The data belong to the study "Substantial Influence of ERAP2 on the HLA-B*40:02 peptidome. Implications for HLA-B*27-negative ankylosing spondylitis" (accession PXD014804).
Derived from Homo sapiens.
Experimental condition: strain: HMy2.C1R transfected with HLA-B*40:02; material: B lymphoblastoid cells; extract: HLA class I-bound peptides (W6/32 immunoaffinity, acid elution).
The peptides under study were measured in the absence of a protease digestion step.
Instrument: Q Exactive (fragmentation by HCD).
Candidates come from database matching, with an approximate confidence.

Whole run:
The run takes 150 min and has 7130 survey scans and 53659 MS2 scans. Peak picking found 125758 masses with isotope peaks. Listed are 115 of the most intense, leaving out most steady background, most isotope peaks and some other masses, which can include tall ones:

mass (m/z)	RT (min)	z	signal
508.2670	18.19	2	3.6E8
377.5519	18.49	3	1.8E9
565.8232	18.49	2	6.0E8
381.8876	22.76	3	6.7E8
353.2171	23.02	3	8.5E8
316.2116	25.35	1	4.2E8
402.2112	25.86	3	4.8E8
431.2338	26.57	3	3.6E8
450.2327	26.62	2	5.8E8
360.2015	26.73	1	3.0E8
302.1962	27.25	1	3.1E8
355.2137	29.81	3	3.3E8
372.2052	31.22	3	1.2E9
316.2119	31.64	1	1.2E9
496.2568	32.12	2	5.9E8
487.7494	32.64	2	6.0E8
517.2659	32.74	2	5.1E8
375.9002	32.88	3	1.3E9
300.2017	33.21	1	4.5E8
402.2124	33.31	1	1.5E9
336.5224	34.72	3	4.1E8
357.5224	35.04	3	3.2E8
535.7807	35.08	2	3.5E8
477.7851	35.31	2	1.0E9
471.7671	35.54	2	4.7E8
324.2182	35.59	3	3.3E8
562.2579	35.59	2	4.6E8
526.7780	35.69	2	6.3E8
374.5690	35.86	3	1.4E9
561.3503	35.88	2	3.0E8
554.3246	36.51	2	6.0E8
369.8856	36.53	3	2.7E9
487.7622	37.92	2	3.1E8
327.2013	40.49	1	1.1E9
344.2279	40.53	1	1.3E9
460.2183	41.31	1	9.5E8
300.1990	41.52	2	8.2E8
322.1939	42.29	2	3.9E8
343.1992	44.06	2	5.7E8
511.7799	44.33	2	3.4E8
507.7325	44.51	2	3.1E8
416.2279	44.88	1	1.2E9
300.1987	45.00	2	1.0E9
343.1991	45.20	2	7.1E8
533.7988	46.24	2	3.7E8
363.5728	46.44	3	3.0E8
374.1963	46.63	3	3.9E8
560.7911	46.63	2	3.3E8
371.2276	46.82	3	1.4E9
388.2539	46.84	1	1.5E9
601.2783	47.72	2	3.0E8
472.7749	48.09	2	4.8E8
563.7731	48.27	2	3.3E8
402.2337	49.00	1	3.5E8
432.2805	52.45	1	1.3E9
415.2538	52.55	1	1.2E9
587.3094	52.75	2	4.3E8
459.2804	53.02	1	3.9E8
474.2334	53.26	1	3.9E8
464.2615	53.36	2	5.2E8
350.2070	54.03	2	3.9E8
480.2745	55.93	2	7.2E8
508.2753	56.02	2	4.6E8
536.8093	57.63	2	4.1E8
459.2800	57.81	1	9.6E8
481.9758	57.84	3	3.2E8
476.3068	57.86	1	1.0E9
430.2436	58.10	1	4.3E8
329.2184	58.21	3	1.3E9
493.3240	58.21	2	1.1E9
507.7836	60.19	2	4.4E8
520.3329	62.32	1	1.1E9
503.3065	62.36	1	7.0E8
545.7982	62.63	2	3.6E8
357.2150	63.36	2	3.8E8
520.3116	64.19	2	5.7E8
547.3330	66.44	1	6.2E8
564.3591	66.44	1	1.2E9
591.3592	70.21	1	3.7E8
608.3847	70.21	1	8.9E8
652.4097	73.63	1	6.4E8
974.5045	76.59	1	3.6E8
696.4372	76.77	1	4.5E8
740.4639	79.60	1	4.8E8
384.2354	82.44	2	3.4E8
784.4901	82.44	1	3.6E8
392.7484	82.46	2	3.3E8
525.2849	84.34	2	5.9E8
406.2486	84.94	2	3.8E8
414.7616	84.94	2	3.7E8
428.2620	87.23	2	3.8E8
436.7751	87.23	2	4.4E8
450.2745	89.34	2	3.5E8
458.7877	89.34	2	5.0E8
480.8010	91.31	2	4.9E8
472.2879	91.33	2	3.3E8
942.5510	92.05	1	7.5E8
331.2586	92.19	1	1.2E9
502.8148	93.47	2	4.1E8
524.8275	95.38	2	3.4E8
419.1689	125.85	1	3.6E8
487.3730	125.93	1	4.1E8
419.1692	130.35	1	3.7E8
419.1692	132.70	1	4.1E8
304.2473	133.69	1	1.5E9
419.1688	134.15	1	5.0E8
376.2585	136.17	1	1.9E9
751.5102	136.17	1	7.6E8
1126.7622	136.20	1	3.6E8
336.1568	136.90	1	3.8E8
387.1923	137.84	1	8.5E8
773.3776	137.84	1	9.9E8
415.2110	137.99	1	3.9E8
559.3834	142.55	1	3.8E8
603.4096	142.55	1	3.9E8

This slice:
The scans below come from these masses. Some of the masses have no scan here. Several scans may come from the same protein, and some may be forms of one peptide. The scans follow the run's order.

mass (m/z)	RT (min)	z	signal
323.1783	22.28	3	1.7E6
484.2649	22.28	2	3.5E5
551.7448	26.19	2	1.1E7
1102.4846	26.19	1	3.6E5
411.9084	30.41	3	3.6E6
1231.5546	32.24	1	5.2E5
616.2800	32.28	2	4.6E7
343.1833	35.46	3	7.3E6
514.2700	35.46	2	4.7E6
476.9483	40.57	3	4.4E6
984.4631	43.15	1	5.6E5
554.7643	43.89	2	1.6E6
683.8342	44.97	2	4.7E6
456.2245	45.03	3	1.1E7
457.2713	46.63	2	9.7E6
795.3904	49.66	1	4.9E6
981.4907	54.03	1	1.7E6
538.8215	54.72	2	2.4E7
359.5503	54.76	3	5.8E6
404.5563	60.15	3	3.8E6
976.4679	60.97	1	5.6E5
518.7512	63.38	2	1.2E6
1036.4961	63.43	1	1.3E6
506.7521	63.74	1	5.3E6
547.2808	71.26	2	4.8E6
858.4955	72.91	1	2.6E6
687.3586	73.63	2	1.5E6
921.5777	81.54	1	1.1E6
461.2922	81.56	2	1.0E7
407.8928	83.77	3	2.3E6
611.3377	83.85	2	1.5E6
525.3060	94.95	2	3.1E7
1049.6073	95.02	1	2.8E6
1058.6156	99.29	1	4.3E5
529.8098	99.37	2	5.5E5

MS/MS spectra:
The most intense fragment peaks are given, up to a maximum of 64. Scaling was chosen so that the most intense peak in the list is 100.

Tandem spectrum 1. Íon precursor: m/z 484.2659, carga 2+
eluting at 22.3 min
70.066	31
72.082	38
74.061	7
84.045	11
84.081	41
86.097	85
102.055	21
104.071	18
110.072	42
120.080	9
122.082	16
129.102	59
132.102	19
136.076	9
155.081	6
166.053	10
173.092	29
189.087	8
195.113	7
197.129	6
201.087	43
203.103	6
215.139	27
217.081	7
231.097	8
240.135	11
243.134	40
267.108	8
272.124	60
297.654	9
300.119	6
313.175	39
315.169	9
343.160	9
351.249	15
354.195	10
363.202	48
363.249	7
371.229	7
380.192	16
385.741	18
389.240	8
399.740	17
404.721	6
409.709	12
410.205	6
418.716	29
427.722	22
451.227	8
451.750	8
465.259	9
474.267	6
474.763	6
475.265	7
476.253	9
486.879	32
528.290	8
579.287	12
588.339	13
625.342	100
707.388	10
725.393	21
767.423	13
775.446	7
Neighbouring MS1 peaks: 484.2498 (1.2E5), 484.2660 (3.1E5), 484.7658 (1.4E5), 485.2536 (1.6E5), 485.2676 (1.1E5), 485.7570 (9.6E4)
Peptide: IEHAQKEL (0.99)
Fragment matches: 86.097 [imm. L/I], 363.202 [y6++], 110.072 [imm. H], 84.081 [imm. K-NH3], 243.134 [b2], 418.716 [b7++], 215.139 [a2], 427.722 [y7++], 725.393 [y6], 102.055 [imm. E], 132.102 [y1], 380.192 [b3], 588.339 [y5], 579.287 [b5], 409.709 [b7-H2O++], 84.045 [imm. E-H2O], 707.388 [b6], 354.195 [b6++], 465.259 [int. HAQK], 451.227 [b4], 389.240 [y3], 371.229 [y3-H2O], 410.205 [b7-NH3++]

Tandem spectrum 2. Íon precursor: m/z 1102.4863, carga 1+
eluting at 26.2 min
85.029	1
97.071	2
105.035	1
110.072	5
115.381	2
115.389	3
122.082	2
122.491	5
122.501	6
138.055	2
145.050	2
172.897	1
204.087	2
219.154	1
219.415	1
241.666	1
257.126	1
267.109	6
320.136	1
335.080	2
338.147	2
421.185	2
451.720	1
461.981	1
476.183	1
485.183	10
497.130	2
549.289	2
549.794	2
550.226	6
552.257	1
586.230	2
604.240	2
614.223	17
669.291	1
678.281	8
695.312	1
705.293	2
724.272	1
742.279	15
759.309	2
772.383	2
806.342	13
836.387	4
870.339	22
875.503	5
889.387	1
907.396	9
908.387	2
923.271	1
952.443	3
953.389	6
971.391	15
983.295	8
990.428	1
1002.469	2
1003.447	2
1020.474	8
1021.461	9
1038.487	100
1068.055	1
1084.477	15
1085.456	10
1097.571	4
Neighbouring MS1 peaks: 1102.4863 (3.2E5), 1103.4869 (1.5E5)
Peptide: HEAM[Oxidation]EQQTI (0.99)
Fragment matches: 1038.487 [prec-CH4SO], 870.339 [b7], 614.223 [b5], 1084.477 [prec-H2O], 742.279 [b6], 971.391 [b8], 806.342 [b7-CH4SO], 1085.456 [prec-NH3], 485.183 [b4], 907.396 [b8-CH4SO], 678.281 [b6-CH4SO], 267.109 [b2], 953.389 [b8-H2O], 550.226 [b5-CH4SO], 110.072 [imm. H], 836.387 [y7], 586.230 [a5], 421.185 [b4-CH4SO], 772.383 [y7-CH4SO], 338.147 [b3], 724.272 [b6-H2O], 476.183 [int. AM[Oxidation]EQ]

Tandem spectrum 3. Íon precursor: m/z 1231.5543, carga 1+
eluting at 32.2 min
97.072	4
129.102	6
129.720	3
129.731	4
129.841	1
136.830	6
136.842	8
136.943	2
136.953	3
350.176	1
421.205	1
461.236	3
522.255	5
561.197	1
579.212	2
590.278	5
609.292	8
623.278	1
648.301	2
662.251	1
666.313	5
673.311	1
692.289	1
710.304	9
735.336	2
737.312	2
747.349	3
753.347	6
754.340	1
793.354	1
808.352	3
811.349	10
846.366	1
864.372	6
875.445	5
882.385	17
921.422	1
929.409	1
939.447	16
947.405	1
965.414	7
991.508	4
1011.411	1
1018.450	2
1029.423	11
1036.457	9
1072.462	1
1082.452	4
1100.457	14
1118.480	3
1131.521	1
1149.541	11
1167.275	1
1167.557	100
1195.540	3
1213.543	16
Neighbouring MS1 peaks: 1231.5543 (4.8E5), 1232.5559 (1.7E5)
Peptide: YEKTSGSEM[Oxidation]AL (0.99)
Fragment matches: 1167.557 [prec-CH4SO], 882.385 [b8], 1213.543 [prec-H2O], 939.447 [y9], 1100.457 [b10], 1029.423 [b9], 811.349 [y8], 1036.457 [b10-CH4SO], 710.304 [y7], 609.292 [b5], 753.347 [b7], 864.372 [b8-H2O], 522.255 [b4], 666.313 [b6], 875.445 [y9-CH4SO], 1082.452 [b10-H2O], 747.349 [y8-CH4SO], 735.336 [b7-H2O], 648.301 [b6-H2O], 1011.411 [b9-H2O], 350.176 [y3], 921.422 [y9-H2O], 1072.462 [a10], 421.205 [b3], 623.278 [y6], 692.289 [y7-H2O], 793.354 [y8-H2O]

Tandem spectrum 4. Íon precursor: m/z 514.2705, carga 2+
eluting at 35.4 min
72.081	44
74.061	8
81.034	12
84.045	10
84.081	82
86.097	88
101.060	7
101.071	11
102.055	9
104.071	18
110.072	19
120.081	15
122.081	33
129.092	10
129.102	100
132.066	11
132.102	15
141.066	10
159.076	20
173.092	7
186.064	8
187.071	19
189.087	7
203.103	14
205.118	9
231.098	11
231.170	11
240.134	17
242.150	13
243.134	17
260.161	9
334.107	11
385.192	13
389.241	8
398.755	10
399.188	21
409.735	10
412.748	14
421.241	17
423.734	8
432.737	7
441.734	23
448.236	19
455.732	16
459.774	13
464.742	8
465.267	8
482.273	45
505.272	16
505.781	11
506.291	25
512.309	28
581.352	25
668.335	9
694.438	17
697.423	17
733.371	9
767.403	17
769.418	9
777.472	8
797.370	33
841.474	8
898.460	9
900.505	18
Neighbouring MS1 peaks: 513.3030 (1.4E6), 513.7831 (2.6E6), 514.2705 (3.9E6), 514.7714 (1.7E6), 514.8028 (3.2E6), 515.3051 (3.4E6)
Peptide: GEM[Oxidation]LGRHIV (0.99)
Fragment matches: 86.097 [imm. L/I], 482.273 [prec-CH4SO++], 72.081 [imm. V], 797.370 [b7], 581.352 [y5], 399.188 [b7++], 159.076 [a2], 187.071 [b2], 110.072 [imm. H], 694.438 [y6], 421.241 [y7++], 505.272 [prec-H2O++], 455.732 [b8++], 231.170 [y2], 334.107 [b3], 84.045 [imm. E-H2O], 102.055 [imm. E], 733.371 [b7-CH4SO], 389.241 [y7-CH4SO++], 777.472 [y7-CH4SO], 841.474 [y7]

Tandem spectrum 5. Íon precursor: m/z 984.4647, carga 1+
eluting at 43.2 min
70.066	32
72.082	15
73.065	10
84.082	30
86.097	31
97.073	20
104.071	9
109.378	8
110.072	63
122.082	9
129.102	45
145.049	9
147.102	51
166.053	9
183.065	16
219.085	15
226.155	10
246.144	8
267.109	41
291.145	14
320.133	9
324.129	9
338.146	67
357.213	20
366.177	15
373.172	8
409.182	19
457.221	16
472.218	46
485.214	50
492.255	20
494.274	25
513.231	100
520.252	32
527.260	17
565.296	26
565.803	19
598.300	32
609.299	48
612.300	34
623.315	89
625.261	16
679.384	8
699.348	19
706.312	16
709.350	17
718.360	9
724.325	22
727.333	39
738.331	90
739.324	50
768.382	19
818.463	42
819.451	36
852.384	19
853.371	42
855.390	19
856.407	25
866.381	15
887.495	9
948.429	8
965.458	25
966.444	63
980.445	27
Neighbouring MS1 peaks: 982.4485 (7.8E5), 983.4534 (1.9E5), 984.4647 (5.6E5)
Peptide: SEGVVHEDL (0.99)
Fragment matches: 513.231 [y4], 966.444 [prec-H2O], 110.072 [imm. H], 609.299 [b6], 853.371 [b8], 612.300 [y5], 86.097 [imm. L/I], 768.382 [y7], 366.177 [int. VHE], 72.082 [imm. V], 373.172 [b4]

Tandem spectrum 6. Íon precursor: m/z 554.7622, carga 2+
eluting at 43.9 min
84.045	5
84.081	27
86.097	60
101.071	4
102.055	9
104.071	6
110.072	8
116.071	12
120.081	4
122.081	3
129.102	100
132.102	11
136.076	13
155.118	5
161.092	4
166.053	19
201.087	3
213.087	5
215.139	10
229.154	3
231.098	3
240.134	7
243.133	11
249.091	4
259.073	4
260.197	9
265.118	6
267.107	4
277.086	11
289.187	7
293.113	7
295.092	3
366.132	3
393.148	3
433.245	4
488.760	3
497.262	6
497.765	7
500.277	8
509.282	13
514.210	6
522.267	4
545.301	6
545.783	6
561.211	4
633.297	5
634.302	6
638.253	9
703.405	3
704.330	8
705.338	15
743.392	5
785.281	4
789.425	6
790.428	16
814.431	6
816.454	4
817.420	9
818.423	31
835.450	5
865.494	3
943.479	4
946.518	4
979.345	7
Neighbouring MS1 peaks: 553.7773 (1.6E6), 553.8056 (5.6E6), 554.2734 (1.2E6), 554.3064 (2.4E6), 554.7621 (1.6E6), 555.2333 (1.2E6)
Peptide: KEDLSGIAEM[Oxidation] (0.90)
Fragment matches: 86.097 [imm. L/I], 84.081 [imm. K-NH3], 166.053 [y1], 277.086 [y2-H2O], 102.055 [imm. E], 240.134 [b2-H2O], 814.431 [b8], 84.045 [imm. E-H2O], 743.392 [b7], 943.479 [b9], 231.098 [y2-CH4SO], 366.132 [y3], 295.092 [y2]

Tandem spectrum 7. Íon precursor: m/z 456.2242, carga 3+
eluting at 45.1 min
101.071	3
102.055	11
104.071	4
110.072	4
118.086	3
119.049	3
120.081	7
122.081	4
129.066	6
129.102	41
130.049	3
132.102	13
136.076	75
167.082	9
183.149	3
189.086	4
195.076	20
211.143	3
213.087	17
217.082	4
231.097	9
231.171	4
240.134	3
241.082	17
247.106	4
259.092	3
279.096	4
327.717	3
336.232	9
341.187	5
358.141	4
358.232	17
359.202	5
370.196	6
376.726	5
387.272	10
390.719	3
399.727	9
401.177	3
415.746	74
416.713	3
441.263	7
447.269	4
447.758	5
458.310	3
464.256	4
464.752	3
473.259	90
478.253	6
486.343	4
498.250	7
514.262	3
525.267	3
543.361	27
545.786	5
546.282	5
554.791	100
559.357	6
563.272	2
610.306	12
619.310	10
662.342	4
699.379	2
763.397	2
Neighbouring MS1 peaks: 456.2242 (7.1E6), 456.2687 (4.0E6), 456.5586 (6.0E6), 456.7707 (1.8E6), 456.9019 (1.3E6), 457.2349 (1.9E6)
Peptide: EEYDDRTARVL (0.99)
Fragment matches: 554.791 [y9++], 473.259 [y8++], 136.076 [imm. Y], 415.746 [y7++], 358.232 [y6++], 241.082 [b2-H2O], 132.102 [y1], 610.306 [y10-H2O++], 102.055 [a1], 619.310 [y10++], 387.272 [y3], 231.097 [a2], 559.357 [y5], 370.196 [y9+++], 546.282 [y9-NH3++], 545.786 [y9-H2O++], 464.256 [y8-H2O++], 279.096 [int. YD], 231.171 [y2], 458.310 [y4], 259.092 [b2]

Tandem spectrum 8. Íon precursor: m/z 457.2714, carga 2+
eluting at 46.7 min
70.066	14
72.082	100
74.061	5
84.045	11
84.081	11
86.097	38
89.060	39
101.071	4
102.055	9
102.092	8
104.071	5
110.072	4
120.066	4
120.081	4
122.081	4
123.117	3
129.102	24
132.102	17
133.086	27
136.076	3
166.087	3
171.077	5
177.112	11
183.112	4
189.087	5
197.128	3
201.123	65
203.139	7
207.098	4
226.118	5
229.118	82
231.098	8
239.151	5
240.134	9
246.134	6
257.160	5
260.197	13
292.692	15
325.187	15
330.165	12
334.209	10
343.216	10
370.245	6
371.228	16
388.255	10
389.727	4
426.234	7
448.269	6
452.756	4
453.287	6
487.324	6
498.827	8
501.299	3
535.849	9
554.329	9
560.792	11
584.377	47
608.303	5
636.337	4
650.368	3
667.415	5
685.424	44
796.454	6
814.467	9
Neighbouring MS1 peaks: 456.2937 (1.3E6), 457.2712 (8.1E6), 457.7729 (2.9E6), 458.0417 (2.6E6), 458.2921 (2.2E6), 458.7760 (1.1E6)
Peptide: VETPVQKL (0.99)
Fragment matches: 72.082 [imm. V], 229.118 [b2], 201.123 [a2], 584.377 [y5], 685.424 [y6], 86.097 [imm. L/I], 132.102 [y1], 371.228 [y3-NH3], 325.187 [int. PVQ], 292.692 [y5++], 70.066 [imm. P], 260.197 [y2], 330.165 [b3], 84.081 [imm. K-NH3], 84.045 [imm. E-H2O], 343.216 [y6++], 388.255 [y3], 334.209 [y6-H2O++], 102.055 [imm. E], 814.467 [y7], 231.098 [int. ET], 426.234 [int. TPVQ], 487.324 [y4], 448.269 [prec-H2O++], 370.245 [y3-H2O], 796.454 [y7-H2O], 257.160 [int. QK], 74.061 [imm. T], 667.415 [y6-H2O], 636.337 [b6-H2O], 101.071 [imm. Q], 197.128 [int. PV]

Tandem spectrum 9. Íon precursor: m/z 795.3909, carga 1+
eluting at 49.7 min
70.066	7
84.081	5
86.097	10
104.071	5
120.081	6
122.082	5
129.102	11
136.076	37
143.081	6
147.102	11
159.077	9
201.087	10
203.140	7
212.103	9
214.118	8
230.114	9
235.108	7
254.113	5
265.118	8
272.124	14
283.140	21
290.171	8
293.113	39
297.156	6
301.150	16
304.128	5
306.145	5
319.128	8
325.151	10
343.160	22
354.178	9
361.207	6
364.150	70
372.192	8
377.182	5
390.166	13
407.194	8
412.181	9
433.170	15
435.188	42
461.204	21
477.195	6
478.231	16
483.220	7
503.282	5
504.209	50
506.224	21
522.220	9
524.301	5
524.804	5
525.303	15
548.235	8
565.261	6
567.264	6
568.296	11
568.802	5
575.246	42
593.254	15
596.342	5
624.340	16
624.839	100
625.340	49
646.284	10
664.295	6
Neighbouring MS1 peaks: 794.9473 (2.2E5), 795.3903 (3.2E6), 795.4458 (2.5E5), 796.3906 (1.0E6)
Peptide: YEAAASAL (0.99)
Fragment matches: 364.150 [b3], 435.188 [b4], 575.246 [b6-H2O], 293.113 [b2], 136.076 [imm. Y], 343.160 [int. EAAA], 506.224 [b5], 301.150 [int. AAAS], 478.231 [a5], 593.254 [b6], 272.124 [int. EAA], 86.097 [imm. L/I], 646.284 [b7-H2O], 230.114 [int. AAS], 212.103 [int. AAS-H2O], 214.118 [int. AAA], 407.194 [a4], 265.118 [a2], 290.171 [y3], 203.140 [y2], 361.207 [y4], 664.295 [b7], 565.261 [a6], 254.113 [int. EAA-H2O], 503.282 [y6]

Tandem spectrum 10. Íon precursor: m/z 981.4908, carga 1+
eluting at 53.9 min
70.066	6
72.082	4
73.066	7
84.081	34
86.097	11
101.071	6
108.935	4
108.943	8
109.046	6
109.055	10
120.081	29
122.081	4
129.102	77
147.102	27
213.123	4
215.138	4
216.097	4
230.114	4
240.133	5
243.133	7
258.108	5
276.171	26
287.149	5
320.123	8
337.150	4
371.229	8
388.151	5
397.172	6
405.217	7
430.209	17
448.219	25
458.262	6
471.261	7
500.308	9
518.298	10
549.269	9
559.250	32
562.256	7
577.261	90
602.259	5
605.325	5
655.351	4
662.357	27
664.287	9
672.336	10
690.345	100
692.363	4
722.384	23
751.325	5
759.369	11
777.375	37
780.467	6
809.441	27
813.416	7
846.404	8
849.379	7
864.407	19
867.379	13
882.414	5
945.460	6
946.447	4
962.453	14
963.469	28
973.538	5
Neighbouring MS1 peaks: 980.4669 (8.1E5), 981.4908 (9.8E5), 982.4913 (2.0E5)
Peptide: GDFKEISSV (0.99)
Fragment matches: 690.345 [b6], 577.261 [b5], 777.375 [b7], 84.081 [imm. K-NH3], 559.250 [b5-H2O], 120.081 [imm. F], 963.469 [prec-H2O], 809.441 [y7], 276.171 [int. FK], 448.219 [b4], 864.407 [b8], 430.209 [b4-H2O], 86.097 [imm. L/I], 759.369 [b7-H2O], 518.298 [int. FKEI], 672.336 [b6-H2O], 549.269 [a5], 371.229 [int. KEI], 846.404 [b8-H2O], 320.123 [b3], 243.133 [int. EI], 458.262 [int. KEIS], 72.082 [imm. V], 215.138 [int. EI-CO]

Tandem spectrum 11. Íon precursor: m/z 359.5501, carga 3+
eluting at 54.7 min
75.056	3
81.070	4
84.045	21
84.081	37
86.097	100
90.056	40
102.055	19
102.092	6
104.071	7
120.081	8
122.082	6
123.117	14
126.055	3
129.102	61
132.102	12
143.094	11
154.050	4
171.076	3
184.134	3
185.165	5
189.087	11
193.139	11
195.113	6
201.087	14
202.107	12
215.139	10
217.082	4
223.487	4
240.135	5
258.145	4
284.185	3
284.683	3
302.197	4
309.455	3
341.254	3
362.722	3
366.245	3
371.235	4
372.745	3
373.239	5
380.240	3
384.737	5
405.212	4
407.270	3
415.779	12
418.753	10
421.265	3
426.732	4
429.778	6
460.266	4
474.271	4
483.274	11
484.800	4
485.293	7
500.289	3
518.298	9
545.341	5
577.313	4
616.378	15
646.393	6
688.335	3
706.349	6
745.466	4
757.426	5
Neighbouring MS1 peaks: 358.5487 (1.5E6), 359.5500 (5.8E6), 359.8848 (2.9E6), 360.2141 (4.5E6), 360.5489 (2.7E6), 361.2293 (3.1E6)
Peptide: KEFIKIVEA (0.99)
Fragment matches: 86.097 [imm. L/I], 90.056 [y1], 84.081 [imm. K-NH3], 84.045 [imm. E-H2O], 102.055 [imm. E], 201.087 [y2-H2O], 518.298 [b4], 120.081 [imm. F], 485.293 [b8-H2O++], 429.778 [b7++], 646.393 [b5], 240.135 [b2-H2O], 371.235 [b6-H2O++], 258.145 [b2], 405.212 [b3], 380.240 [b6++], 421.265 [b7-NH3++], 500.289 [b4-H2O], 341.254 [int. KIV]

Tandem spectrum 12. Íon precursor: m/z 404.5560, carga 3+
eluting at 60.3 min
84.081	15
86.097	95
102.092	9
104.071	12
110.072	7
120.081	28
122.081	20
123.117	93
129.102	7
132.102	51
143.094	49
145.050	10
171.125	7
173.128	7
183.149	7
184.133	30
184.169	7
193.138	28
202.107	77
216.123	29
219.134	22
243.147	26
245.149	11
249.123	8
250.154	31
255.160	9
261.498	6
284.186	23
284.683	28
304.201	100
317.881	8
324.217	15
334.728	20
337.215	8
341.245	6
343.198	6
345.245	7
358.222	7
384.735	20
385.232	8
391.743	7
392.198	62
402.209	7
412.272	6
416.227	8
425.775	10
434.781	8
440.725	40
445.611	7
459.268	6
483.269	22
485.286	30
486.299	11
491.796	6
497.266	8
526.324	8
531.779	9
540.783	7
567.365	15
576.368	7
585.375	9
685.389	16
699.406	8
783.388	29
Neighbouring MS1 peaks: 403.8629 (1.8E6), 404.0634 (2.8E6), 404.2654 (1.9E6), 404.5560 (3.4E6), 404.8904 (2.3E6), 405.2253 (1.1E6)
Peptide: FEHRVNPLSL (0.90)
Fragment matches: 86.097 [imm. L/I], 392.198 [b6++], 132.102 [y1], 440.725 [b7++], 783.388 [b6], 120.081 [imm. F], 219.134 [y2], 531.779 [b9-H2O++], 249.123 [a2], 497.266 [b8++], 540.783 [b9++], 110.072 [imm. H], 459.268 [y8-H2O++]

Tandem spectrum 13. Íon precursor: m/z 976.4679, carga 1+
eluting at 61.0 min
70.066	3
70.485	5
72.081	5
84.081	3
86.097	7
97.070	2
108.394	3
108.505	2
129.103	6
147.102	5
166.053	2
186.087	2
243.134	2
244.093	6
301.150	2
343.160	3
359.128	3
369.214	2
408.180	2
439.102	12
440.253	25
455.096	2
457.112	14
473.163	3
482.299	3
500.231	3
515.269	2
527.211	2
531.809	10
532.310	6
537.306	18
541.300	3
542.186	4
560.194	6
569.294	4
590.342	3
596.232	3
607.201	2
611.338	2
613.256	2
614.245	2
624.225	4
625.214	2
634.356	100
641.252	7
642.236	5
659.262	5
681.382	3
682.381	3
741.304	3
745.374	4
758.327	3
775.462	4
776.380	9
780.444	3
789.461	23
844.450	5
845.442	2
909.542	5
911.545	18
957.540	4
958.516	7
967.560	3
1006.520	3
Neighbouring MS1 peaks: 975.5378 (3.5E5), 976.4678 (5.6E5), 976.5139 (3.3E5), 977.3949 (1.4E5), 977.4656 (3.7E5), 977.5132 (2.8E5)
Peptide: NEDNSVVSL (0.90)
Fragment matches: 641.252 [b6-H2O], 86.097 [imm. L/I], 244.093 [b2], 560.194 [b5], 72.081 [imm. V], 659.262 [b6], 642.236 [b6-NH3], 542.186 [b5-H2O], 741.304 [b7-NH3], 758.327 [b7], 473.163 [b4]
Likely co-fragmented peptide: NEVPPPPNL (1+), giving 343.160 [b3], 440.253 [y4], 537.306 [y5], 634.356 [y6]

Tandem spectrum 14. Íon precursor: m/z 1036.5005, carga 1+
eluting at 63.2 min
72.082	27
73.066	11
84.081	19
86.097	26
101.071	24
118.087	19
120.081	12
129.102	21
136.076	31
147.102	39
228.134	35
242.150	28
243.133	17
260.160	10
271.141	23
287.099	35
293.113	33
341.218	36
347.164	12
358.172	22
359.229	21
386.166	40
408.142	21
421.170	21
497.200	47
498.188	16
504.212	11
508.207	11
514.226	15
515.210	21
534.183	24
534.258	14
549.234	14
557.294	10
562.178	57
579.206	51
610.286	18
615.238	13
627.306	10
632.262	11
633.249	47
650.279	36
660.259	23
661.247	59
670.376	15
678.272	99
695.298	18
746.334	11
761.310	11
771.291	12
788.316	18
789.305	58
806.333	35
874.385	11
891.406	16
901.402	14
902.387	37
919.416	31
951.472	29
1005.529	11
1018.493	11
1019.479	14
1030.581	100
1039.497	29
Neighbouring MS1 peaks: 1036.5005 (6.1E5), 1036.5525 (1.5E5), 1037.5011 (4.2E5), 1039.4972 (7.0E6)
Peptide: YEDGNVQLV (0.99)
Fragment matches: 678.272 [b6], 661.247 [b6-NH3], 789.305 [b7-NH3], 562.178 [b5-NH3], 579.206 [b5], 386.166 [int. DGNV], 902.387 [b8-NH3], 650.279 [a6], 341.218 [y3-H2O], 228.134 [int. VQ], 806.333 [b7], 287.099 [int. DGN], 293.113 [b2], 136.076 [imm. Y], 919.416 [b8], 242.150 [int. QL], 72.082 [imm. V], 86.097 [imm. L/I], 101.071 [imm. Q], 660.259 [b6-H2O], 271.141 [int. GNV], 408.142 [b3], 359.229 [y3], 118.087 [y1], 788.316 [b7-H2O], 901.402 [b8-H2O], 1018.493 [prec-H2O]

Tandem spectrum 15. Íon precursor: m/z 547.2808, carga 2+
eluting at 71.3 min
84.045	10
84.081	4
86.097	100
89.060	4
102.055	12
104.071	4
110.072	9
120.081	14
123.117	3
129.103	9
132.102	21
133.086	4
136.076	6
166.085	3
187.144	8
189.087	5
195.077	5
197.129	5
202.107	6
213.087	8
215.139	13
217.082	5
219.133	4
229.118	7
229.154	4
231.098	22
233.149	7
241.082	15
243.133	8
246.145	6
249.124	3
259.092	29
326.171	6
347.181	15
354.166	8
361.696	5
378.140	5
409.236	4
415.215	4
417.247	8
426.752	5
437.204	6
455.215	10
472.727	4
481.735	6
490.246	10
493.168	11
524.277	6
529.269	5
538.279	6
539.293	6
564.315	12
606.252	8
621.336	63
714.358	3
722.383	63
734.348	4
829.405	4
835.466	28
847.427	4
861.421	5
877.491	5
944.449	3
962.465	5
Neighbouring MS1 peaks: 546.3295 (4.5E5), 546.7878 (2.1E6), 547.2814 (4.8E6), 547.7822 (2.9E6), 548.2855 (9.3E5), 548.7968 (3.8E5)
Peptide: EELTGFREL (0.99)
Fragment matches: 86.097 [imm. L/I], 621.336 [y5], 722.383 [y6], 259.092 [b2], 835.466 [y7], 231.098 [a2], 132.102 [y1], 241.082 [b2-H2O], 120.081 [imm. F], 215.139 [int. LT], 564.315 [y4], 102.055 [a1], 84.045 [imm. E-H2O], 455.215 [b4-H2O], 243.133 [y2-H2O], 417.247 [y3], 187.144 [int. LT-CO], 354.166 [b3-H2O], 481.735 [b8++], 538.279 [prec-H2O++], 361.696 [y6++], 962.465 [b8], 197.129 [int. LT-H2O], 472.727 [b8-H2O++], 409.236 [y7-H2O++], 944.449 [b8-H2O]

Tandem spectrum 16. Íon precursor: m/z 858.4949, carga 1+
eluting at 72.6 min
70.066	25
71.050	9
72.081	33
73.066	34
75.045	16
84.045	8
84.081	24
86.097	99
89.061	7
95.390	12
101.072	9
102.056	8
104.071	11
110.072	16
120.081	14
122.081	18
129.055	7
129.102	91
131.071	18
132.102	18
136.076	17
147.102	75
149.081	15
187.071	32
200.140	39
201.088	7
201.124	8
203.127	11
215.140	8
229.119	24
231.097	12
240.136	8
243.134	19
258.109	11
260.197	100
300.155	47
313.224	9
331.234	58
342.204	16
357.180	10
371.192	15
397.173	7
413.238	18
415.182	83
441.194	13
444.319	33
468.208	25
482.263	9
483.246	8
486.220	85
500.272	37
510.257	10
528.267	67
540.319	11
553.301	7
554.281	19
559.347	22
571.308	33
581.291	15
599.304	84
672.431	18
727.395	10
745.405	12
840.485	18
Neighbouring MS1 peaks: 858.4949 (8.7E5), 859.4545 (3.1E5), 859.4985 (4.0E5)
Peptide: GEIDLAKL (0.99)
Fragment matches: 260.197 [y2], 86.097 [imm. L/I], 599.304 [b6], 415.182 [b4], 528.267 [b5], 331.234 [y3], 300.155 [b3], 200.140 [int. AK], 500.272 [a5], 444.319 [y4], 571.308 [a6], 187.071 [b2], 84.081 [imm. K-NH3], 229.119 [int. ID], 559.347 [y5], 243.134 [int. EI], 840.485 [prec-H2O], 672.431 [y6], 132.102 [y1], 413.238 [int. IDLA], 342.204 [int. IDL], 581.291 [b6-H2O], 510.257 [b5-H2O], 727.395 [b7], 313.224 [y3-H2O], 102.056 [imm. E], 84.045 [imm. E-H2O], 201.124 [int. ID-CO], 215.140 [int. EI-CO], 397.173 [b4-H2O]

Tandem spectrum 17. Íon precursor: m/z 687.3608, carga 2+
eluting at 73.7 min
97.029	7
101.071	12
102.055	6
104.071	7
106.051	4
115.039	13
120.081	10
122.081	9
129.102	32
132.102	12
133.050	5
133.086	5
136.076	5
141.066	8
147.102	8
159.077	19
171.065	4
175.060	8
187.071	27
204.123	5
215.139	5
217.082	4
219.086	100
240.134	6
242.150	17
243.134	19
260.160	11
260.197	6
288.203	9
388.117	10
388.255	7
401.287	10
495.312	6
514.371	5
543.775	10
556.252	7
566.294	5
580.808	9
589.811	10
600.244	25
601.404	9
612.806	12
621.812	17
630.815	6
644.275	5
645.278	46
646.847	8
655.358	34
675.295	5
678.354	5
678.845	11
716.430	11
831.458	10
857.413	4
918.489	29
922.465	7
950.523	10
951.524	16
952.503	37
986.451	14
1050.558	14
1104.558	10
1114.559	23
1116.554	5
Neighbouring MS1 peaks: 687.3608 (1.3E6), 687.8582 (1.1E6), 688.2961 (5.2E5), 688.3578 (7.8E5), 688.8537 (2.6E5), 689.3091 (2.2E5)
Peptide: [Gln->pyro-Glu]-QEM[Oxidation]LSRIEKQL (0.99)
Fragment matches: 655.358 [prec-CH4SO++], 1114.559 [b9], 243.134 [y2-NH3], 242.150 [y2-H2O], 621.812 [b10++], 1050.558 [b9-CH4SO], 986.451 [b8], 612.806 [b10-H2O++], 132.102 [y1], 101.071 [imm. Q], 260.160 [y2], 678.845 [prec-NH3++], 388.117 [b3], 388.255 [y3], 922.465 [b8-CH4SO], 102.055 [imm. E], 678.354 [prec-H2O++], 857.413 [b7]

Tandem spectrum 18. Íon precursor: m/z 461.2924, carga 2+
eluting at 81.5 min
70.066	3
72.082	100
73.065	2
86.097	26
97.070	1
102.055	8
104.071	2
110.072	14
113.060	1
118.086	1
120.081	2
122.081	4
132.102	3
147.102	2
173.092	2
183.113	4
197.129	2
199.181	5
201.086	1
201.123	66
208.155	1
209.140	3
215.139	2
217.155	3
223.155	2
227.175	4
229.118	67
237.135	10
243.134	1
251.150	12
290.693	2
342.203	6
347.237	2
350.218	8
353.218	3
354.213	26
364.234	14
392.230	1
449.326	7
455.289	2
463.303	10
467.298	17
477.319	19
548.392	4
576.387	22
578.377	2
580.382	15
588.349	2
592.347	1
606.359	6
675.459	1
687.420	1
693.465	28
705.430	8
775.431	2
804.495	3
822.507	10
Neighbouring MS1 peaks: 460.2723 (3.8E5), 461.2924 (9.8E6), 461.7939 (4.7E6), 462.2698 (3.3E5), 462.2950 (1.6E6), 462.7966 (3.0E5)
Peptide: VEIILHVV (0.99)
Fragment matches: 72.082 [imm. V], 229.118 [b2], 201.123 [a2], 693.465 [y6], 354.213 [y3], 86.097 [imm. L/I], 477.319 [int. IILH], 467.298 [y4], 580.382 [y5], 364.234 [int. ILH], 110.072 [imm. H], 251.150 [int. LH], 822.507 [y7], 237.135 [int. HV], 463.303 [int. ILHV], 102.055 [imm. E], 350.218 [int. LHV], 705.430 [b6], 342.203 [b3], 199.181 [int. II-CO], 227.175 [int. II], 804.495 [b7], 353.218 [b6++], 209.140 [int. HV-CO], 217.155 [y2], 223.155 [int. LH-CO], 290.693 [y5++], 455.289 [b4], 215.139 [int. EI-CO], 347.237 [y6++], 118.086 [y1], 243.134 [int. EI], 687.420 [b6-H2O]

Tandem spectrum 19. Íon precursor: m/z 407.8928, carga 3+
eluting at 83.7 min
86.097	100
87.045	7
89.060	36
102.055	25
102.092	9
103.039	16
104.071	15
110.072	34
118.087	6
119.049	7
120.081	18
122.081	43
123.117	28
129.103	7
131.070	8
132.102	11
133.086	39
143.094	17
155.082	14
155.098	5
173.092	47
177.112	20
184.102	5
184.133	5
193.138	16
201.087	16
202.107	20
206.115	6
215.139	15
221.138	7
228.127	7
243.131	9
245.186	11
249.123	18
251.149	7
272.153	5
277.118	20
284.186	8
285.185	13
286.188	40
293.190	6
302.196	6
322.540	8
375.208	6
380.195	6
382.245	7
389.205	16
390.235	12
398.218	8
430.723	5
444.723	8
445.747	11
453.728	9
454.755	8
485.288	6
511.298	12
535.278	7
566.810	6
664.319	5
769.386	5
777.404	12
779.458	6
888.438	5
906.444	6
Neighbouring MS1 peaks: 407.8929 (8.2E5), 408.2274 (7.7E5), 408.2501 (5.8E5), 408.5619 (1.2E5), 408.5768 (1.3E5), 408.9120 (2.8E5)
Peptide: AEIEHFIHII (0.70); or AEIEHFIHLI (0.30)
Fragment matches for the leading candidate: 86.097 [imm. L/I], 173.092 [a2], 110.072 [imm. H], 102.055 [imm. E], 120.081 [imm. F], 201.087 [b2], 511.298 [y8++], 390.235 [y6++], 132.102 [y1], 445.747 [y7-H2O++], 245.186 [y2], 454.755 [y7++], 398.218 [int. HFI], 382.245 [y3], 535.278 [int. HFIH], 566.810 [y9-H2O++], 380.195 [int. IEH], 779.458 [y6]

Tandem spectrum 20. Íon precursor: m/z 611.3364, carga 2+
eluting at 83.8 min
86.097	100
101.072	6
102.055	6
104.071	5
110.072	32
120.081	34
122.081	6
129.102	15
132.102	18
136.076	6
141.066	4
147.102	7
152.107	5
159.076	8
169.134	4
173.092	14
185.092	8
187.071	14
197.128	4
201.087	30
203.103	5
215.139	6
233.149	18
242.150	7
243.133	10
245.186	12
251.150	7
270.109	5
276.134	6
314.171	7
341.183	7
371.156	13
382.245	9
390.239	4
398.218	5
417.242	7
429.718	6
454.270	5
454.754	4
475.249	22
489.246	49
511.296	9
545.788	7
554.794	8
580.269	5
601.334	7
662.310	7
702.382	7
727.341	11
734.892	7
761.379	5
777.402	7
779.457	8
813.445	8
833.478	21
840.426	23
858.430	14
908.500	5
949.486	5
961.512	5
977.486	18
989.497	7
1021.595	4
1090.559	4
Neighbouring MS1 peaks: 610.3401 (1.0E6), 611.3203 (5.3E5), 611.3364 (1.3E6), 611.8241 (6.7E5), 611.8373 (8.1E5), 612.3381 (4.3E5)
Peptide: AEIEHFIHII (0.70); or AEIEHFIHLI (0.30)
Fragment matches for the leading candidate: 86.097 [imm. L/I], 489.246 [b8++], 120.081 [imm. F], 110.072 [imm. H], 201.087 [b2], 840.426 [b7], 132.102 [y1], 977.486 [b8], 173.092 [a2], 245.186 [y2], 727.341 [b6], 243.133 [int. EI], 382.245 [y3], 511.296 [y8++], 779.457 [y6], 251.150 [int. IH], 545.788 [b9++], 314.171 [b3], 215.139 [int. EI-CO], 102.055 [imm. E], 949.486 [a8], 580.269 [b5], 398.218 [int. HFI], 908.500 [y7], 1090.559 [b9], 454.754 [y7++]

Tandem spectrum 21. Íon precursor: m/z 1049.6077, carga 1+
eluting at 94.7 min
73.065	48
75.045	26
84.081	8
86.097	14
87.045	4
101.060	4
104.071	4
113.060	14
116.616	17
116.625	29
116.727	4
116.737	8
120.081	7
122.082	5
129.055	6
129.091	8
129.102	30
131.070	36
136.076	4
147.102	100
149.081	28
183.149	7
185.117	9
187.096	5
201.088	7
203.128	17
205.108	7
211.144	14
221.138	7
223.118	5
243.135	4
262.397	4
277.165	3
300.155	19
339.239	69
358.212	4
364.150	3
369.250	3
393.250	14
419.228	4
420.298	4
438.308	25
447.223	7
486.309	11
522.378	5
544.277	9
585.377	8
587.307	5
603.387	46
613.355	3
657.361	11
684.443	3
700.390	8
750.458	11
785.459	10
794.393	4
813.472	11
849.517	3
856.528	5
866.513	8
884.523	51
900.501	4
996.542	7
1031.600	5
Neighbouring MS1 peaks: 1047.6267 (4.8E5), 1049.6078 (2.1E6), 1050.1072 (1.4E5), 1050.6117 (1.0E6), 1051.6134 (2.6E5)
Peptide: AEVFPLKVF (0.99)
Fragment matches: 339.239 [int. PLK], 884.523 [b8], 603.387 [y5], 438.308 [int. PLKV], 300.155 [b3], 393.250 [y3], 86.097 [imm. L/I], 657.361 [b6], 750.458 [y6], 486.309 [int. FPLK], 785.459 [b7], 544.277 [b5], 84.081 [imm. K-NH3], 866.513 [b8-H2O], 447.223 [b4], 201.088 [b2], 120.081 [imm. F], 856.528 [a8], 1031.600 [prec-H2O], 419.228 [a4], 358.212 [int. FPL], 849.517 [y7]

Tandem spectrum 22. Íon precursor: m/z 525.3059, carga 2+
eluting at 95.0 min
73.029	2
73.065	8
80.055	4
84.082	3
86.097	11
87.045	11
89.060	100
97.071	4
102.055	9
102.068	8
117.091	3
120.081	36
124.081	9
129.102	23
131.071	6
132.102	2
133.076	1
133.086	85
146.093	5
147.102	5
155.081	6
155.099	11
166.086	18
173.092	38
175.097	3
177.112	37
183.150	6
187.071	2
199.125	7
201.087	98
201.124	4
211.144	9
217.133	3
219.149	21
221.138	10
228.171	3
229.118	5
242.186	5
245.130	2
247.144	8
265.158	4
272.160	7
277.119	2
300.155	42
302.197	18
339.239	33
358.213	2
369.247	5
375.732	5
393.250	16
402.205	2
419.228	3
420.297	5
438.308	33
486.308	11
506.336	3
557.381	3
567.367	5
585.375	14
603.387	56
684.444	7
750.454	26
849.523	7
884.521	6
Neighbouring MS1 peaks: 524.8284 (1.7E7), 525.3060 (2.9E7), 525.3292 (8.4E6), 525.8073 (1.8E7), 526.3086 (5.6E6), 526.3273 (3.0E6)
Same neutral mass as scan 21, in a different charge state and at about the same time. Recurring here: that scan's b2, b3, b8, y3, y5, y6 and y7.
Peptide: AEVFPLKVF (0.99)
Fragment matches: 201.087 [b2], 603.387 [y5], 300.155 [b3], 173.092 [a2], 120.081 [imm. F], 438.308 [int. PLKV], 339.239 [int. PLK], 750.454 [y6], 166.086 [y1], 302.197 [y5++], 393.250 [y3], 86.097 [imm. L/I], 486.308 [int. FPLK], 211.144 [int. PL], 102.055 [imm. E], 247.144 [y2-H2O], 272.160 [a3], 849.523 [y7], 884.521 [b8], 183.150 [int. PL-CO], 229.118 [int. EV], 242.186 [int. LK], 375.732 [y6++], 265.158 [y2], 201.124 [int. EV-CO], 506.336 [y4], 84.082 [imm. K-NH3], 228.171 [int. KV], 217.133 [int. FP-CO], 245.130 [int. FP], 358.213 [int. FPL]

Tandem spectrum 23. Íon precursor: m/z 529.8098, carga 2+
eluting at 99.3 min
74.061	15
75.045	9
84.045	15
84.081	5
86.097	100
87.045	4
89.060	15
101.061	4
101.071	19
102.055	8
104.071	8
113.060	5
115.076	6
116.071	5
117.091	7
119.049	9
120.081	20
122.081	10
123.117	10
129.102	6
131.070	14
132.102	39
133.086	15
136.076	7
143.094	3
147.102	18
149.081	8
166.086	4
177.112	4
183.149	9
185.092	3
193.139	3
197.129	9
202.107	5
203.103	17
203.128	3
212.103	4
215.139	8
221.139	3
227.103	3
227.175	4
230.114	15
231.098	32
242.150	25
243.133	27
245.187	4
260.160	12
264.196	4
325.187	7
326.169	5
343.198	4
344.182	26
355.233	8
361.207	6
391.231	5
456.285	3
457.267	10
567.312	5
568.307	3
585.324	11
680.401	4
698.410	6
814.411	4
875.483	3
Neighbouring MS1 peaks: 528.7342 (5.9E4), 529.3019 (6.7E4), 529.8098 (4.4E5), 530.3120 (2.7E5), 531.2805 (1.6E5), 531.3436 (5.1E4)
Peptide: TELLQLTQL (0.99)
Fragment matches: 86.097 [imm. L/I], 132.102 [y1], 231.098 [b2], 243.133 [y2-NH3], 344.182 [b3], 242.150 [y2-H2O], 101.071 [imm. Q], 203.103 [a2], 84.045 [imm. E-H2O], 230.114 [int. TQ], 74.061 [a1], 260.160 [y2], 585.324 [b5], 457.267 [b4], 197.129 [int. LT-H2O], 355.233 [int. LLQ], 102.055 [imm. E], 215.139 [int. LT], 361.207 [y3], 698.410 [b6], 567.312 [b5-H2O], 326.169 [b3-H2O], 212.103 [int. TQ-H2O], 343.198 [y3-H2O], 680.401 [b6-H2O], 227.175 [int. LL], 456.285 [y4-H2O]

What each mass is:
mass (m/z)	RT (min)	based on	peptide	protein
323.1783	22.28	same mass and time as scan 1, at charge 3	IEHAQKEL	BCAS2
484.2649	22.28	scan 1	IEHAQKEL	BCAS2
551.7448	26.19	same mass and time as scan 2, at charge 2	HEAM[Oxidation]EQQTI	MCM5 (or a close relative)
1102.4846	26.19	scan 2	HEAM[Oxidation]EQQTI	MCM5 (or a close relative)
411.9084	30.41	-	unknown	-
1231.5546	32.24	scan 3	YEKTSGSEM[Oxidation]AL	NCF1B (or a close relative)
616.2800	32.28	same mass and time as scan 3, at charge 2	YEKTSGSEM[Oxidation]AL	NCF1B (or a close relative)
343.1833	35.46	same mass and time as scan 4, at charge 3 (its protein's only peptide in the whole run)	GEM[Oxidation]LGRHIV	NAGK (rests on one peptide)
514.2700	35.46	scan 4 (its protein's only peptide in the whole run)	GEM[Oxidation]LGRHIV	NAGK (rests on one peptide)
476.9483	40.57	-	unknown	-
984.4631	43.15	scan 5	SEGVVHEDL	NOP56
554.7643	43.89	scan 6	KEDLSGIAEM[Oxidation]	MKI67
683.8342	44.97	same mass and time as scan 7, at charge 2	EEYDDRTARVL	GTF3C4
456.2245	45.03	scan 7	EEYDDRTARVL	GTF3C4
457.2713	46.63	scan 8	VETPVQKL	MKI67
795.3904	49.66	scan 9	YEAAASAL	TMPO
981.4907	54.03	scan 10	GDFKEISSV	MKI67
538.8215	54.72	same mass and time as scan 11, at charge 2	KEFIKIVEA	CAPZA2
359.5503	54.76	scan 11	KEFIKIVEA	CAPZA2
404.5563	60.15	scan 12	FEHRVNPLSL	PSMD13
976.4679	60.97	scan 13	NEDNSVVSL	-
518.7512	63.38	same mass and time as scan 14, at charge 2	YEDGNVQLV	CAPZA2 (or a close relative)
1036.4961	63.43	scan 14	YEDGNVQLV	CAPZA2 (or a close relative)
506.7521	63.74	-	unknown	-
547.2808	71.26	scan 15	EELTGFREL	MKI67
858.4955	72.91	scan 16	GEIDLAKL	MCM5
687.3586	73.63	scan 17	[Gln->pyro-Glu]-QEM[Oxidation]LSRIEKQL	MCM5
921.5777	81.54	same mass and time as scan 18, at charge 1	VEIILHVV	PSMD13
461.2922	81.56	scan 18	VEIILHVV	PSMD13
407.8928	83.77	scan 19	AEIEHFIHII (I or L uncertain)	ATP1A1 (or a close relative)
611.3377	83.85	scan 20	AEIEHFIHII (I or L uncertain)	ATP1A1 (or a close relative)
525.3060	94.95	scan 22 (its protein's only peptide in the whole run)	AEVFPLKVF	TMEM35B (rests on one peptide)
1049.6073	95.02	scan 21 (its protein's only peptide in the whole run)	AEVFPLKVF	TMEM35B (rests on one peptide)
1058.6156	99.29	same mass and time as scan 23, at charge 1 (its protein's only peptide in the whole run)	TELLQLTQL	LRSAM1 (rests on one peptide)
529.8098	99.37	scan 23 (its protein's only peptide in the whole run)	TELLQLTQL	LRSAM1 (rests on one peptide)

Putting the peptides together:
- Scans 2, 16 and 17: 3 peptides of DNA replication licensing factor MCM5 (MCM5, P33992). These scans cover residues 459-467, 552-559 and 669-679 of its 734 residues. 1 of the peptides could also come from a close relative.
- Scans 6, 8, 10 and 15: 4 peptides of Proliferation marker protein Ki-67 (MKI67, P46013). These scans cover residues 201-209, 749-758, 1830-1838 and 2404-2411 of its 3256 residues.
- Scans 11 and 14: 2 peptides of F-actin-capping protein subunit alpha-2 (CAPZA2, P47755). These scans cover residues 199-207 and 226-234 of its 286 residues. 1 of the peptides could also come from a close relative.
- Scans 12 and 18: 2 peptides of 26S proteasome non-ATPase regulatory subunit 13 (PSMD13, Q9UNM6). These scans cover residues 67-84 of its 376 residues.